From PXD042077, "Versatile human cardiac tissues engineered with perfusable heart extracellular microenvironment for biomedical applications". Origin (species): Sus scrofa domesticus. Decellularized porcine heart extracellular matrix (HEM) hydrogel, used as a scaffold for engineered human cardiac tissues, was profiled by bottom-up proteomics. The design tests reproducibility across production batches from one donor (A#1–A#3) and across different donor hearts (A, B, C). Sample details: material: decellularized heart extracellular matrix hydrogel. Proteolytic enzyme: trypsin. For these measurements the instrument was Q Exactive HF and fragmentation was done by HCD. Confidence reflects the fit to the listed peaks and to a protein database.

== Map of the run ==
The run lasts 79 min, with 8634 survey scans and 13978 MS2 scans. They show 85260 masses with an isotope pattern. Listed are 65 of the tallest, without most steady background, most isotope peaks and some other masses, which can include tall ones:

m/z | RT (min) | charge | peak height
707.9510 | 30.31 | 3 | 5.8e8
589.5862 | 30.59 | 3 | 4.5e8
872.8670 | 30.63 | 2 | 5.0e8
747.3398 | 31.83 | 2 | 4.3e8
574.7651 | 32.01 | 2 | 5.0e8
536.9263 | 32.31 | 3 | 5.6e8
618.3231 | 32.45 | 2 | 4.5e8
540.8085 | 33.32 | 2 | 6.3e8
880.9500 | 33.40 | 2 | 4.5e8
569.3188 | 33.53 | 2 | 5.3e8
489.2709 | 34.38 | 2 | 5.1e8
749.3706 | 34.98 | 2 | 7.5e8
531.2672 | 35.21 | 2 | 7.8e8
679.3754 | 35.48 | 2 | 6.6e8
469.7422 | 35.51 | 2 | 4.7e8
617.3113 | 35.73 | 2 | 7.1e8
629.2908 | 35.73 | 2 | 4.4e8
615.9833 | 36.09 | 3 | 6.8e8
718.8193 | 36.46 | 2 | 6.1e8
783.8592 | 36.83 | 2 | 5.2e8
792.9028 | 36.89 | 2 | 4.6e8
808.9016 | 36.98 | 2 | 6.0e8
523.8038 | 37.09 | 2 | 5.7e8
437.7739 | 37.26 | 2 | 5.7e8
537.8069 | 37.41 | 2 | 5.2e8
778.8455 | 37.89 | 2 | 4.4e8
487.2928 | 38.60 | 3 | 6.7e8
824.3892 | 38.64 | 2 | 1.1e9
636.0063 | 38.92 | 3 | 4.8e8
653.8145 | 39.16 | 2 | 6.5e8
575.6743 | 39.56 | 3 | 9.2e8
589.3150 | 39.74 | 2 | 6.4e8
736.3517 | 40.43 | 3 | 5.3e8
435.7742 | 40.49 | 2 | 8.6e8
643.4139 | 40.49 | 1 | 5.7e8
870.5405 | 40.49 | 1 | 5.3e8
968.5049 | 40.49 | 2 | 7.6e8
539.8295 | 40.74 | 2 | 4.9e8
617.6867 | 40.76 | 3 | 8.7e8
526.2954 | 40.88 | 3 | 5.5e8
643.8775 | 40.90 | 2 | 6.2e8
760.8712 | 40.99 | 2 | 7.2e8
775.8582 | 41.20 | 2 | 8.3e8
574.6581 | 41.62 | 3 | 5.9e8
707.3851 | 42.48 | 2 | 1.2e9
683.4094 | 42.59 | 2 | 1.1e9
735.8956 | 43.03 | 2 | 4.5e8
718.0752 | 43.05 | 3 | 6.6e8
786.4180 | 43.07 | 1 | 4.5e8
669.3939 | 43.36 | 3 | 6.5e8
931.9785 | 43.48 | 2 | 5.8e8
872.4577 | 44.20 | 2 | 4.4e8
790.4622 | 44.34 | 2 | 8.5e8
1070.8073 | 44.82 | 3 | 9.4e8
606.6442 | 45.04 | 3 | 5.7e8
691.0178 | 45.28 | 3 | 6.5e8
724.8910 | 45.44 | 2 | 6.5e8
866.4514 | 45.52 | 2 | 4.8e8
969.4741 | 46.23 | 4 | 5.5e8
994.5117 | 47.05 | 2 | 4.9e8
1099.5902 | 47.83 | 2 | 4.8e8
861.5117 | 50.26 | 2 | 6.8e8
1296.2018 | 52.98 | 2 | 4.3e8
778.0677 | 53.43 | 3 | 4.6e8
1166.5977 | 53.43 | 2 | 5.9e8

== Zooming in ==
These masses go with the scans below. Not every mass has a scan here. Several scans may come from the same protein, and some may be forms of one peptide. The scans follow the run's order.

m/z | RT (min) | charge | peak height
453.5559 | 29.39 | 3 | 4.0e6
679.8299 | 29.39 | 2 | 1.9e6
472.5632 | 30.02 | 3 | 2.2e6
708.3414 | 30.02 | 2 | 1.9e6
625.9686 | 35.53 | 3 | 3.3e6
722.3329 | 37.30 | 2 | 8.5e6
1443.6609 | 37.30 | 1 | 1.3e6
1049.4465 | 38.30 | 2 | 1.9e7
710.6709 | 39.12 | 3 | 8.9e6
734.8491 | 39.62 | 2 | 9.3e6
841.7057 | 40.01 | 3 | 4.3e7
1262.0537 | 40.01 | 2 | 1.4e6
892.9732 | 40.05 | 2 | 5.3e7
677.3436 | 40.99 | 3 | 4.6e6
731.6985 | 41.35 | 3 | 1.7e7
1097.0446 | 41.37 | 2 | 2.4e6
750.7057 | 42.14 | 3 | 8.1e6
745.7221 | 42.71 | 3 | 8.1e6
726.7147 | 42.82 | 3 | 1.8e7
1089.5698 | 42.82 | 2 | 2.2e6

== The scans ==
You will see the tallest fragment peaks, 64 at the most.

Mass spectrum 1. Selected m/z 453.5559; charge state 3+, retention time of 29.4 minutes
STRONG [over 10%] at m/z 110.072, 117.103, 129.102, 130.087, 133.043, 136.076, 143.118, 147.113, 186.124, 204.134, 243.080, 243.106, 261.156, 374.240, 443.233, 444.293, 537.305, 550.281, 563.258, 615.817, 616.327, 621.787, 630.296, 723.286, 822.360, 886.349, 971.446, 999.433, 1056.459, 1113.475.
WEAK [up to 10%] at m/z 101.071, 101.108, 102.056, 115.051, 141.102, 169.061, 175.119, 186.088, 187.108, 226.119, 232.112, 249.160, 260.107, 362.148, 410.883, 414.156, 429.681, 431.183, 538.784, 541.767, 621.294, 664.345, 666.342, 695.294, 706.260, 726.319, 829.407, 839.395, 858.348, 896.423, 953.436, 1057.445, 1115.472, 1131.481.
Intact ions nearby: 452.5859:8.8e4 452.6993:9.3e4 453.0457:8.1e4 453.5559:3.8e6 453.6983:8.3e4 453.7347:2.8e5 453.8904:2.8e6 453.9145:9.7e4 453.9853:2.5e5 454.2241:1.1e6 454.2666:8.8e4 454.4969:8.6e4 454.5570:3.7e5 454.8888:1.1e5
Interpretation: VC(cam)NRYEYLGGK [confident, 99%]
From: Plasminogen (PLG, P06867)
Fragment ions: 101.108 imm. K, 102.056 imm. E, 115.051 int(GG), 129.102 y1-H2O, 130.087 y1-NH3, 133.043 imm. C(cam), 136.076 imm. Y, 147.113 y1, 186.124 y2-H2O, 187.108 y2-NH3, 204.134 y2, 232.112 a2, 260.107 b2, 261.156 y3, 374.240 y4, 431.183 int(C(cam)NR), 537.305 y5, 541.767 y9-NH3^2, 550.281 y9^2, 563.258 int(NRYE), 621.294 y10-H2O^2, 621.787 y10-NH3^2, 630.296 y10^2, 666.342 y6, 822.360 b6, 829.407 y7

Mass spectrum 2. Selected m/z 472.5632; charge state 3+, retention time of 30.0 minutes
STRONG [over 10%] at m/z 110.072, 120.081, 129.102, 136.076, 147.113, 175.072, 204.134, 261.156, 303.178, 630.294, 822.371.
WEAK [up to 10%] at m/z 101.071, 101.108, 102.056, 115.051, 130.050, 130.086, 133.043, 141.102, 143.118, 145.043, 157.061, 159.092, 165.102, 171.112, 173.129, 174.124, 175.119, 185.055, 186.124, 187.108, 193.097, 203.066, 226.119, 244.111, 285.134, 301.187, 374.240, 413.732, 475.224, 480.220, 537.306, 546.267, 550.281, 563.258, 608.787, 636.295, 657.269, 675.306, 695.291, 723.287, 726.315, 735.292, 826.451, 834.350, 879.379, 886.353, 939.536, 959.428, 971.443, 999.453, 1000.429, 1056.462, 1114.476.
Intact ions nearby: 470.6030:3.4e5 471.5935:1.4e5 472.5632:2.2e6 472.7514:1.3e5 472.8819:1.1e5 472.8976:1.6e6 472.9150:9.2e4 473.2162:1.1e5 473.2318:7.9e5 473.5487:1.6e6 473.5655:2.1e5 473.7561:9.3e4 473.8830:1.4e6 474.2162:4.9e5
Compared with scan 1, the neutral mass is about 57.02 Da heavier. Shared peaks include scan 1's y1, y2, y3, y4, y5, y9^2 and y10^2. Moved by the same mass: scan 1's b6 to 879.379.
Interpretation: (cam)-VC(cam)NRYEYLGGK [probable, 85%]; else something unlisted [unlikely, 15%]
From: Plasminogen (PLG, P06867)
Fragment ions: 101.108 imm. K, 102.056 imm. E, 115.051 int(GG), 129.102 a1, 130.086 y1-NH3, 133.043 imm. C(cam), 136.076 imm. Y, 143.118 int(LG-CO), 147.113 y1, 171.112 int(LG), 186.124 y2-H2O, 187.108 y2-NH3, 204.134 y2, 261.156 y3, 285.134 b4-H2O^2, 374.240 y4, 537.306 y5, 550.281 y9^2, 563.258 int(NRYE), 630.294 y10^2, 879.379 b6

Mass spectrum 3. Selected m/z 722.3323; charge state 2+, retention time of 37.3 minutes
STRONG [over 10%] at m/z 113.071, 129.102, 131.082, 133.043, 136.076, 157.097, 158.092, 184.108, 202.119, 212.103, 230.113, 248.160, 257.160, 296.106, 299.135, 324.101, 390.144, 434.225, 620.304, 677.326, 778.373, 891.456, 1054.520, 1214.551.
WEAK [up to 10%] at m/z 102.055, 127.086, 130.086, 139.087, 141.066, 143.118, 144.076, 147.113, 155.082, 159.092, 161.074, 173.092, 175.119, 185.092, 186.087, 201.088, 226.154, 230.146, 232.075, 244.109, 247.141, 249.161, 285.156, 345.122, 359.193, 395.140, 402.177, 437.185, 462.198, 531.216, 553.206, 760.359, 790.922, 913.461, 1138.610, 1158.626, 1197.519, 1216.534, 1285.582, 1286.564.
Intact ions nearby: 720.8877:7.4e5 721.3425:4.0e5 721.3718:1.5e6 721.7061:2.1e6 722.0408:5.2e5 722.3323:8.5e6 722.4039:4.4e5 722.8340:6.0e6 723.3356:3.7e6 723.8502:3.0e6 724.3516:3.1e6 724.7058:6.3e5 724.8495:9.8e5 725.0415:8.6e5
Interpretation: (cam)-TAC(cam)YITGWGETK [probable, 85%]; else something unlisted [unlikely, 15%]
From: Plasminogen (PLG, P06867)
Fragment ions: 102.055 imm. E, 129.102 y1-H2O, 130.086 y1-NH3, 131.082 a1, 133.043 imm. C(cam), 136.076 imm. Y, 147.113 y1, 159.092 imm. W, 202.119 a2, 212.103 b2-H2O, 230.113 b2, 232.075 int(AC(cam)), 244.109 int(GW), 248.160 y2, 296.106 int(C(cam)Y-CO), 324.101 int(C(cam)Y), 359.193 y3-H2O, 390.144 b3, 395.140 int(AC(cam)Y), 402.177 int(TGWG), 434.225 y4, 437.185 int(C(cam)YI), 553.206 b4, 620.304 y5, 677.326 y6, 760.359 y7-H2O, 778.373 y7, 891.456 y8, 1054.520 y9, 1197.519 y10-NH3, 1214.551 y10, 1285.582 y11

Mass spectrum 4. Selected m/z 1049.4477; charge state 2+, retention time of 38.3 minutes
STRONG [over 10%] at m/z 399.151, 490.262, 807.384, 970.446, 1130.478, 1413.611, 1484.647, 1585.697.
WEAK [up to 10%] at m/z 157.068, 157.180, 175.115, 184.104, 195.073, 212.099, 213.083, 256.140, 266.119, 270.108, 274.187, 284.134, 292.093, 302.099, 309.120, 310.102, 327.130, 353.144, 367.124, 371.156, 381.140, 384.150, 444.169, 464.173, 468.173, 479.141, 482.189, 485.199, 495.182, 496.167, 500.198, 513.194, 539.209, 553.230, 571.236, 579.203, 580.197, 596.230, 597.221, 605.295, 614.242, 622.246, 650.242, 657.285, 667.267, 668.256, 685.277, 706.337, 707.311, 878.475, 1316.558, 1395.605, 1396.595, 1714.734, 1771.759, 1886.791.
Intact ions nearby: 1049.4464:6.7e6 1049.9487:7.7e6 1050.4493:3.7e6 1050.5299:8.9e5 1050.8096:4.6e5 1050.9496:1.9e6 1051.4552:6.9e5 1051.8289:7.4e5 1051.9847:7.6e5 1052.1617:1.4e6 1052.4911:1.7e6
Interpretation: NPDGETAPWC(cam)YTTDSEVR [confident, 99%]
From: Plasminogen (PLG, P06867)
Fragment ions: 270.108 int(PDG), 274.187 y2, 302.099 int(DGE), 309.120 b3-H2O, 310.102 b3-NH3, 327.130 b3, 367.124 b4-NH3, 384.150 b4, 399.151 int(PDGE), 444.169 int(PWC(cam)), 485.199 a5, 490.262 y4, 495.182 b5-H2O, 496.167 b5-NH3, 500.198 int(PDGET), 513.194 b5, 571.236 int(PDGETA), 596.230 b6-H2O, 597.221 b6-NH3, 605.295 y5, 614.242 b6, 657.285 a7, 667.267 b7-H2O, 668.256 b7-NH3, 685.277 b7, 706.337 y6, 707.311 y11^2, 807.384 y7, 970.446 y8, 1130.478 y9, 1316.558 y10, 1395.605 y11-H2O, 1396.595 y11-NH3, 1413.611 y11, 1484.647 y12, 1585.697 y13, 1714.734 y14, 1771.759 y15, 1886.791 y16

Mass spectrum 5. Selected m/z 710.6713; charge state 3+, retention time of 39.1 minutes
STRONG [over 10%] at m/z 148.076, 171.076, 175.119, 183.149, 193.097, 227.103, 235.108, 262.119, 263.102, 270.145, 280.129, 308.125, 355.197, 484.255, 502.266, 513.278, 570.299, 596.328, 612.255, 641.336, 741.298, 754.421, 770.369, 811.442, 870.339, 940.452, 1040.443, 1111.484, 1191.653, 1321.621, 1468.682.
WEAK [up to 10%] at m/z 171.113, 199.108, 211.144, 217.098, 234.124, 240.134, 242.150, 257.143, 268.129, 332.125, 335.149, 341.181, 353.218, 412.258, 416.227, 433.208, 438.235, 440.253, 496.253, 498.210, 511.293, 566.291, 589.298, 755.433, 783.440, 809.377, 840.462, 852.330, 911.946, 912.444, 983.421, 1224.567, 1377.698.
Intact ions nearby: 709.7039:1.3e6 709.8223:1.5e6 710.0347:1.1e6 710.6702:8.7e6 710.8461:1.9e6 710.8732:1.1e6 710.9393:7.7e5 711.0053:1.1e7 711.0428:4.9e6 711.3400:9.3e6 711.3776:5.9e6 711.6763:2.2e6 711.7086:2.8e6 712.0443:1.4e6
Interpretation: (cam)-YSPEKFPLAGLEENYC(cam)R [likely, 75%]; else something unlisted [unlikely, 25%]
From: Plasminogen (PLG, P06867), if the peptide is right
Fragment ions: 171.113 int(GL), 175.119 y1, 183.149 int(PL-CO), 193.097 a1, 199.108 int(PE-CO), 211.144 int(PL), 227.103 int(PE), 242.150 int(LAG), 280.129 a2, 308.125 b2, 335.149 y2, 355.197 int(PEK), 498.210 y3, 502.266 int(PEKF), 612.255 y4, 741.298 y5, 809.377 b6, 852.330 y6-H2O, 870.339 y6, 911.946 y15^2, 912.444 y15^2+i, 983.421 y7, 1040.443 y8, 1111.484 y9, 1224.567 y10, 1321.621 y11, 1468.682 y12

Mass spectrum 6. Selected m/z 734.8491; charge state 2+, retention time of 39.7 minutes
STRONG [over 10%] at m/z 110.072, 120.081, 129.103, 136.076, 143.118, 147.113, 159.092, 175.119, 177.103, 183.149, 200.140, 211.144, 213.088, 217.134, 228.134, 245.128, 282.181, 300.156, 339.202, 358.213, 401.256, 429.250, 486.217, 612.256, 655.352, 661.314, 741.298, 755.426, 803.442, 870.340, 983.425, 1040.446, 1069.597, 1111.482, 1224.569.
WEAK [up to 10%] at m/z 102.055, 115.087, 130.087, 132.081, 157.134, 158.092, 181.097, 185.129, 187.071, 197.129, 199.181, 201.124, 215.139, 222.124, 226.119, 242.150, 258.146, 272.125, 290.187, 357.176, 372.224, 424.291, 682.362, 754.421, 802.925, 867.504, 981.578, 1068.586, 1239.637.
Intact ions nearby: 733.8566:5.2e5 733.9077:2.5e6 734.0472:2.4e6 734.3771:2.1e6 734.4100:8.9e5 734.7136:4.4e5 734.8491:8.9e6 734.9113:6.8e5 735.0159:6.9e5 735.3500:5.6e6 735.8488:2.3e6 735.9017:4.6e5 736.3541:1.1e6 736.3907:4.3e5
Interpretation: FPLAGLEENYC(cam)R [confident, 99%]
From: Plasminogen (PLG, P06867)
Fragment ions: 102.055 imm. E, 120.081 imm. F, 136.076 imm. Y, 157.134 int(LA-CO), 158.092 y1-NH3, 175.119 y1, 183.149 int(PL-CO), 185.129 int(LA), 211.144 int(PL), 217.134 a2, 242.150 int(LAG), 245.128 b2, 282.181 int(PLA), 300.156 int(GLE), 339.202 int(PLAG), 358.213 b3, 401.256 a4, 429.250 b4, 486.217 int(LEEN), 612.256 y4, 661.314 y11^2, 741.298 y5, 870.340 y6, 983.425 y7, 1040.446 y8, 1111.482 y9, 1224.569 y10

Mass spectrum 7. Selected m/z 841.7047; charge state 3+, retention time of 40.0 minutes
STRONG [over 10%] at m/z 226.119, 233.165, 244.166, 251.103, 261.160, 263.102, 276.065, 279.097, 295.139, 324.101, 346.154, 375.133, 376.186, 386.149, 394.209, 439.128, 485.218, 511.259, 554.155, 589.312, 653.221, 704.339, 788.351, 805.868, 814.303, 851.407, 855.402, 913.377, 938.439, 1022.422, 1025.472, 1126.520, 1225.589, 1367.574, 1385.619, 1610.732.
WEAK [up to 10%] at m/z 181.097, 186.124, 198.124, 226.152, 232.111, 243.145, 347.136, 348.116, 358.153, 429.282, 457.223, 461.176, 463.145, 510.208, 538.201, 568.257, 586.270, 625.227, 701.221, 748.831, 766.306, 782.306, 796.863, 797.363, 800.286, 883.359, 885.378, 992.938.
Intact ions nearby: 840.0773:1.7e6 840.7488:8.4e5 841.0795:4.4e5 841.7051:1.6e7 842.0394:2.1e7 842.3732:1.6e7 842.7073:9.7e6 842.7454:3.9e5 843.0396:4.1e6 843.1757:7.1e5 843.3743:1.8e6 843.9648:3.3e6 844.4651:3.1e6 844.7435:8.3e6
Interpretation: LFDYC(cam)DVPQC(cam)VTSSFDC(cam)GKPK [confident, 99%]
From: Plasminogen (PLG, P06867)
Fragment ions: 186.124 int(GK), 198.124 int(PQ-CO), 226.119 int(PQ), 233.165 a2, 244.166 y2, 251.103 int(DY-CO), 261.160 b2, 263.102 int(FD), 276.065 int(C(cam)D), 279.097 int(DY), 324.101 int(YC(cam)), 346.154 int(C(cam)GK), 375.133 int(C(cam)DV), 376.186 b3, 386.149 int(PQC(cam)), 429.282 y4, 439.128 int(DYC(cam)), 485.218 int(VPQC(cam)), 554.155 int(DYC(cam)D), 589.312 y5, 704.339 y6, 748.831 y13-NH3^2, 796.863 y14-H2O^2, 797.363 y14-NH3^2, 805.868 y14^2, 814.303 b6, 851.407 y7, 855.402 y15^2, 885.378 a7, 913.377 b7, 938.439 y8, 992.938 y17^2, 1025.472 y9, 1126.520 y10, 1225.589 y11, 1385.619 y12, 1610.732 y14

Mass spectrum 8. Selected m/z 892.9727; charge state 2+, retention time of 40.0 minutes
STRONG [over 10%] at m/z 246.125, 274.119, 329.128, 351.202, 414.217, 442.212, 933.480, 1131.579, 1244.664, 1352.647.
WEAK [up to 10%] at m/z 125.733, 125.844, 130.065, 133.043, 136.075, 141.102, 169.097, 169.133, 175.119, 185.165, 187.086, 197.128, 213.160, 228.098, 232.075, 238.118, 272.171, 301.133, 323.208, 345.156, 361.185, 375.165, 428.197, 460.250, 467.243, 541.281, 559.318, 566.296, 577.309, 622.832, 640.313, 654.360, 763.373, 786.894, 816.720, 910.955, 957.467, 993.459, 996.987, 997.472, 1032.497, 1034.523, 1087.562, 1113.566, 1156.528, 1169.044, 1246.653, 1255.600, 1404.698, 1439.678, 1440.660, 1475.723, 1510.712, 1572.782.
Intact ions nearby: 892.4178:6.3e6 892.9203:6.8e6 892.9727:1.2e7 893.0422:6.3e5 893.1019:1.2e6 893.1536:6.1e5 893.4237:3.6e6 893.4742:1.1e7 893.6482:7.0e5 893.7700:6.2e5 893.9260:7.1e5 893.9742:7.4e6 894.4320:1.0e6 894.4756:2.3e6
Interpretation: VIPAC(cam)LPTPNYVVADR [confident, 99%]
From: Plasminogen (PLG, P06867)
Fragment ions: 133.043 imm. C(cam), 136.075 imm. Y, 141.102 int(PA-CO), 169.097 int(PA), 175.119 y1, 185.165 a2, 213.160 b2, 232.075 int(AC(cam)), 329.128 int(PAC(cam)), 361.185 y3, 375.165 int(PNY), 442.212 int(IPAC(cam)), 460.250 y4, 467.243 y8^2, 541.281 b5, 559.318 y5, 566.296 y10^2, 622.832 y11^2, 640.313 int(PAC(cam)LPT), 654.360 b6, 786.894 y14^2, 933.480 y8, 1034.523 y9, 1113.566 y10-H2O, 1131.579 y10, 1244.664 y11, 1404.698 y12, 1475.723 y13, 1572.782 y14
Probably mixed in: SWASPVYTEADGTFPR (2+), giving 272.171 y2, 274.119 b2, 345.156 b3, 577.309 y5, 763.373 y7, 993.459 y9, 1156.528 y10, 1255.600 y11, 1352.647 y12, 1439.678 y13, 1510.712 y14

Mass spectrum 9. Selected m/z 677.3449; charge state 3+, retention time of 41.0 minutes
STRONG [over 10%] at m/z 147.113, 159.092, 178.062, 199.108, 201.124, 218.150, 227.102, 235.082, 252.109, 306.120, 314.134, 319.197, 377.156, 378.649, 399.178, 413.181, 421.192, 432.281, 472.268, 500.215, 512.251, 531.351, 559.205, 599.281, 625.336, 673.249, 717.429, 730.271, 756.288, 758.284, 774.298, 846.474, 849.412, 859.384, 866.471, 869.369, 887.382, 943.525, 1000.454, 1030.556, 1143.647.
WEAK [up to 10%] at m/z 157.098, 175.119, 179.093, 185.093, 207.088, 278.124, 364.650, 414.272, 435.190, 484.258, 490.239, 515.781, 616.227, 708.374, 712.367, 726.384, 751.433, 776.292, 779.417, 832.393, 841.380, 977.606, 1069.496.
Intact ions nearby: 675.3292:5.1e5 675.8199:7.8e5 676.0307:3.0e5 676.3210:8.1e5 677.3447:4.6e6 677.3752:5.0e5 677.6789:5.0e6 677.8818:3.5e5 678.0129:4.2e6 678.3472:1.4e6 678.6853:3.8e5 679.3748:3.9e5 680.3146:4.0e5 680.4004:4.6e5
Interpretation: (cam)-GHFC(cam)GGTLISPEWVLTAK [possible, 60%]; else GH(cam)FC(cam)GGTLISPEWVLTAK [unlikely, 15%]; else something unlisted [unlikely, 25%]
Localization is not certain.
From: Plasminogen (PLG, P06867), if the peptide is right
Fragment ions for the first candidate: 147.113 y1, 157.098 int(SP-CO), 159.092 imm. W, 185.093 int(SP), 199.108 int(PE-CO), 201.124 y2-NH3, 218.150 y2, 227.102 int(PE), 252.109 b2, 314.134 int(SPE), 319.197 y3, 378.649 b7-H2O^2, 399.178 b3, 413.181 int(PEW), 414.272 y4-H2O, 432.281 y4, 435.190 b8-H2O^2, 472.268 y8^2, 500.215 int(SPEW), 512.251 int(PEWV), 515.781 y9^2, 531.351 y5, 559.205 b4, 616.227 b5, 625.336 int(PEWVL), 673.249 b6, 717.429 y6, 726.384 int(PEWVLT), 756.288 b7-H2O, 774.298 b7, 846.474 y7, 859.384 a8, 869.369 b8-H2O, 887.382 b8, 943.525 y8, 1030.556 y9, 1069.496 b10-H2O, 1143.647 y10

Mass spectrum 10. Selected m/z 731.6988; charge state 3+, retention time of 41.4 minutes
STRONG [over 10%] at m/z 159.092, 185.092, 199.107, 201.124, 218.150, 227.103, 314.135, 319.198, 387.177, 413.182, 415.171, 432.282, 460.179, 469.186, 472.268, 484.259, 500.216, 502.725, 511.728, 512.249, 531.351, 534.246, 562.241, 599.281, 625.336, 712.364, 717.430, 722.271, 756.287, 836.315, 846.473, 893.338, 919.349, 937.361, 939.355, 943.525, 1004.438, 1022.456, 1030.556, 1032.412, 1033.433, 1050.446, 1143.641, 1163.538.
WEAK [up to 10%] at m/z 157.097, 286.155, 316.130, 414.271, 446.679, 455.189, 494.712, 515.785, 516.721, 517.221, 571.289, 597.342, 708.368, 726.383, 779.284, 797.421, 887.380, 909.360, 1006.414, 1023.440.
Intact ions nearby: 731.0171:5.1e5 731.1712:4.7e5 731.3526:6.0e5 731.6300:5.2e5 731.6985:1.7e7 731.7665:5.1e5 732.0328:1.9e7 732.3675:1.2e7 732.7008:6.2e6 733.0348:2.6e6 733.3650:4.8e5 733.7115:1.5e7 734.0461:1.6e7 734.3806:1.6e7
Interpretation: YGGHFC(cam)GGTLISPEWVLTAK [confident, 99%]
From: Plasminogen (PLG, P06867)
Fragment ions: 157.097 int(SP-CO), 159.092 imm. W, 185.092 int(SP), 199.107 int(PE-CO), 201.124 y2-NH3, 218.150 y2, 227.103 int(PE), 286.155 int(WV), 314.135 int(SPE), 316.130 int(EW), 319.198 y3, 387.177 a4, 413.182 int(PEW), 414.271 y4-H2O, 415.171 b4, 432.282 y4, 460.179 b9-H2O^2, 469.186 b9^2, 472.268 y8^2, 500.216 int(SPEW), 512.249 int(PEWV), 515.785 y9^2, 516.721 b10-H2O^2, 517.221 b10-H2O^2+i, 531.351 y5, 534.246 a5, 562.241 b5, 625.336 int(PEWVL), 717.430 y6, 722.271 b6, 726.383 int(PEWVLT), 836.315 b8, 846.473 y7, 919.349 b9-H2O, 937.361 b9, 943.525 y8, 1022.456 a10, 1030.556 y9, 1050.446 b10, 1143.641 y10, 1163.538 b11

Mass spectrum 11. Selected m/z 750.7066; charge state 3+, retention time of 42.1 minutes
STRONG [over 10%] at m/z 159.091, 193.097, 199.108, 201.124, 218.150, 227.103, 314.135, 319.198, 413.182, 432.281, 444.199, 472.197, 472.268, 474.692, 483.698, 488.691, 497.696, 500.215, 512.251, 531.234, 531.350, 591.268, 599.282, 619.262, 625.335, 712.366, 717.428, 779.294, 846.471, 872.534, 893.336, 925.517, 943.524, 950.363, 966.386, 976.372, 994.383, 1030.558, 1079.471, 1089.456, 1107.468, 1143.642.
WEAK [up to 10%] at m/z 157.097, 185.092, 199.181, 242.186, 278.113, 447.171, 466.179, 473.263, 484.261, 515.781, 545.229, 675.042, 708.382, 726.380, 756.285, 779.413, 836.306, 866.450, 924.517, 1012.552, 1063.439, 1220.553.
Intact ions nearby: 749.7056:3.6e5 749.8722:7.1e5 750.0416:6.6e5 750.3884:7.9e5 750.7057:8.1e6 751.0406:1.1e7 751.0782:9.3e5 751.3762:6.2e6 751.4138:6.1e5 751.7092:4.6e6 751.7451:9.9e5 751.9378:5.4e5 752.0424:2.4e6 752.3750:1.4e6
Relative to scan 10, this peptide measures about 57.02 Da heavier. Shared peaks include that scan's y5, y6, y7, y8, y8^2, y9, y9^2 and y10. Moved by the same mass: that scan's b4 to 472.197, b5 to 619.262, b6 to 779.294, b8 to 893.336, b9 to 994.383.
Interpretation: (cam)-YGGHFC(cam)GGTLISPEWVLTAK [likely, 65%]; else YGGH(cam)FC(cam)GGTLISPEWVLTAK [unlikely, 10%]; else something unlisted [unlikely, 25%]
Localization is not certain.
From: Plasminogen (PLG, P06867), if the peptide is right
Fragment ions for the first candidate: 157.097 int(SP-CO), 159.091 imm. W, 185.092 int(SP), 193.097 a1, 199.108 int(PE-CO), 201.124 y2-NH3, 218.150 y2, 227.103 int(PE), 278.113 b2, 314.135 int(SPE), 319.198 y3, 413.182 int(PEW), 432.281 y4, 444.199 a4, 447.171 b8^2, 472.197 b4, 472.268 y8^2, 488.691 b9-H2O^2, 497.696 b9^2, 500.215 int(SPEW), 512.251 int(PEWV), 515.781 y9^2, 531.350 y5, 545.229 b10-H2O^2, 591.268 a5, 619.262 b5, 625.335 int(PEWVL), 717.428 y6, 726.380 int(PEWVLT), 779.294 b6, 846.471 y7, 893.336 b8, 925.517 y8-H2O, 943.524 y8, 966.386 a9, 976.372 b9-H2O, 994.383 b9, 1012.552 y9-H2O, 1030.558 y9, 1079.471 a10, 1089.456 b10-H2O, 1107.468 b10, 1143.642 y10, 1220.553 b11

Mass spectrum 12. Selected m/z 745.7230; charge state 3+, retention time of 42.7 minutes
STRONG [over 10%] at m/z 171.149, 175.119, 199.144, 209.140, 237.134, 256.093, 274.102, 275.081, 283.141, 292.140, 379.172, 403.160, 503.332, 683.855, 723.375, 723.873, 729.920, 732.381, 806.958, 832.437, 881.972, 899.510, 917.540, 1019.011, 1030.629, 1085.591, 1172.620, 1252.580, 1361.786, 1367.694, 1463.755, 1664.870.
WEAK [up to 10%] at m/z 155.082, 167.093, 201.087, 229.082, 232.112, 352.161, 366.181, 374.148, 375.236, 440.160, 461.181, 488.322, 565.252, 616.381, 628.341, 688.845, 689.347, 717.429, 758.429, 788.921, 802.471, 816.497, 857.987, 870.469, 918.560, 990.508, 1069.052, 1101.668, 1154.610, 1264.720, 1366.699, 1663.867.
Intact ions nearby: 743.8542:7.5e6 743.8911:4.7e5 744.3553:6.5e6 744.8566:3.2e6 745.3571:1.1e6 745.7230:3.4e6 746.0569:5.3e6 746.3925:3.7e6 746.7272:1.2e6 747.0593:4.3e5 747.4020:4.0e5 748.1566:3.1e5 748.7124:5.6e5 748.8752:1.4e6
Interpretation: VVGGC(cam)VSIPH(cam)SWPWQISLR [probable, 90%]
From: Plasminogen (PLG, P06867)
Fragment ions: 171.149 a2, 175.119 y1, 199.144 b2, 275.081 int(GGC(cam)), 292.140 int(PH(cam)), 374.148 int(VGGC(cam)), 375.236 y3, 379.172 int(PH(cam)S), 488.322 y4, 565.252 int(PH(cam)SW), 616.381 y5, 683.855 y10^2, 723.375 y11-H2O^2, 723.873 y11-NH3^2, 732.381 y11^2, 788.921 y12^2, 832.437 y13^2, 881.972 y14^2, 899.510 y7, 990.508 y16^2, 1019.011 y17^2, 1085.591 y8, 1154.610 y9-H2O, 1172.620 y9, 1366.699 y10, 1367.694 y10+i, 1463.755 y11, 1663.867 y13, 1664.870 y13+i

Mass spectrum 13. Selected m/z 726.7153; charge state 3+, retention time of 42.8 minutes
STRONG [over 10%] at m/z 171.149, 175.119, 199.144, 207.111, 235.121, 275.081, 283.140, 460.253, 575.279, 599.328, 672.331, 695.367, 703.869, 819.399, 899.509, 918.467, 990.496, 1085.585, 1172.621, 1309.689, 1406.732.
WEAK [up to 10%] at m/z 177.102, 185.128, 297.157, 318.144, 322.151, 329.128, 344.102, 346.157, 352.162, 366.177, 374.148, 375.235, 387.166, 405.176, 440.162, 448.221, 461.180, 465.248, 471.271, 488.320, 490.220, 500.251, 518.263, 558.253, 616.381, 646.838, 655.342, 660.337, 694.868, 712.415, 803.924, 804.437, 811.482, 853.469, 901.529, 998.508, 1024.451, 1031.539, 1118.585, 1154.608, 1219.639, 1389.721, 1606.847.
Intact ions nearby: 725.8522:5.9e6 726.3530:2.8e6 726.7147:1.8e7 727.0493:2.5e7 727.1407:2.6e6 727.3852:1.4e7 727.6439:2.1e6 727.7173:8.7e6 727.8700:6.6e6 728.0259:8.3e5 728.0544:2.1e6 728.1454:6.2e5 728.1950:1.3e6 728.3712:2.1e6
Relative to scan 12, this peptide measures about 57.02 Da lighter. Shared peaks include scan 12's b2, y1, y3, y4, y5, y7, y8 and y9. Shifted by that mass, divided by the ion's charge: scan 12's y10 to 1309.689, y10^2 to 655.342, y11 to 1406.732, y11^2 to 703.869, y13 to 1606.847.
Interpretation: VVGGC(cam)VSIPHSWPWQISLR [confident, 99%]
From: Plasminogen (PLG, P06867)
Fragment ions: 171.149 a2, 175.119 y1, 199.144 b2, 235.121 int(PH), 275.081 int(GGC(cam)), 322.151 int(PHS), 374.148 int(VGGC(cam)), 375.235 y3, 488.320 y4, 616.381 y5, 646.838 y10-NH3^2, 655.342 y10^2, 694.868 y11-H2O^2, 695.367 y11-NH3^2, 703.869 y11^2, 803.924 y13^2, 853.469 y14^2, 899.509 y7, 990.496 y17^2, 1085.585 y8, 1154.608 y9-H2O, 1172.621 y9, 1309.689 y10, 1389.721 y11-NH3, 1406.732 y11, 1606.847 y13

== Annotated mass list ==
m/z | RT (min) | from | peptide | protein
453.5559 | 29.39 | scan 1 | VC(cam)NRYEYLGGK | PLG
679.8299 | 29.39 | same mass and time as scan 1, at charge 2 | VC(cam)NRYEYLGGK | PLG
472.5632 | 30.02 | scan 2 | (cam)-VC(cam)NRYEYLGGK | PLG
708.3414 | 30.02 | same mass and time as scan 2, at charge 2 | (cam)-VC(cam)NRYEYLGGK | PLG
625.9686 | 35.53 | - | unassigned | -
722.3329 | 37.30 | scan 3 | (cam)-TAC(cam)YITGWGETK | PLG
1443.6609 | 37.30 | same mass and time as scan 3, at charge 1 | (cam)-TAC(cam)YITGWGETK | PLG
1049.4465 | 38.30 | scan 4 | NPDGETAPWC(cam)YTTDSEVR | PLG
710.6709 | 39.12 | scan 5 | (cam)-YSPEKFPLAGLEENYC(cam)R (uncertain) | PLG, if the peptide is right
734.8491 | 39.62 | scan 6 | FPLAGLEENYC(cam)R | PLG
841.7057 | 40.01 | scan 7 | LFDYC(cam)DVPQC(cam)VTSSFDC(cam)GKPK | PLG
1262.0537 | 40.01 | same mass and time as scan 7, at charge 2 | LFDYC(cam)DVPQC(cam)VTSSFDC(cam)GKPK | PLG
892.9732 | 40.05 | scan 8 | VIPAC(cam)LPTPNYVVADR | PLG
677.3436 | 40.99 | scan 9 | (cam)-GHFC(cam)GGTLISPEWVLTAK (uncertain) | PLG, if the peptide is right
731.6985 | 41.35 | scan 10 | YGGHFC(cam)GGTLISPEWVLTAK | PLG
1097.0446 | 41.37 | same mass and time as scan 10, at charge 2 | YGGHFC(cam)GGTLISPEWVLTAK | PLG
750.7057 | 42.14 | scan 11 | (cam)-YGGHFC(cam)GGTLISPEWVLTAK (uncertain) | PLG, if the peptide is right
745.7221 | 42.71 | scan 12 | VVGGC(cam)VSIPH(cam)SWPWQISLR | PLG
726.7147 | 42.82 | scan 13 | VVGGC(cam)VSIPHSWPWQISLR | PLG
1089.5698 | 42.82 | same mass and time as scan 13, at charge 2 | VVGGC(cam)VSIPHSWPWQISLR | PLG

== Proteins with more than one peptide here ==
- Scans 1, 2, 3, 4, 6, 7, 8, 10, 12 and 13: 8 peptides of Plasminogen (PLG, P06867). These scans cover residues 142-153, 326-343, 550-570, 580-598, 601-620, 680-707 and 727-737 of its 809 residues. Scans 5, 9 and 11 may belong here too.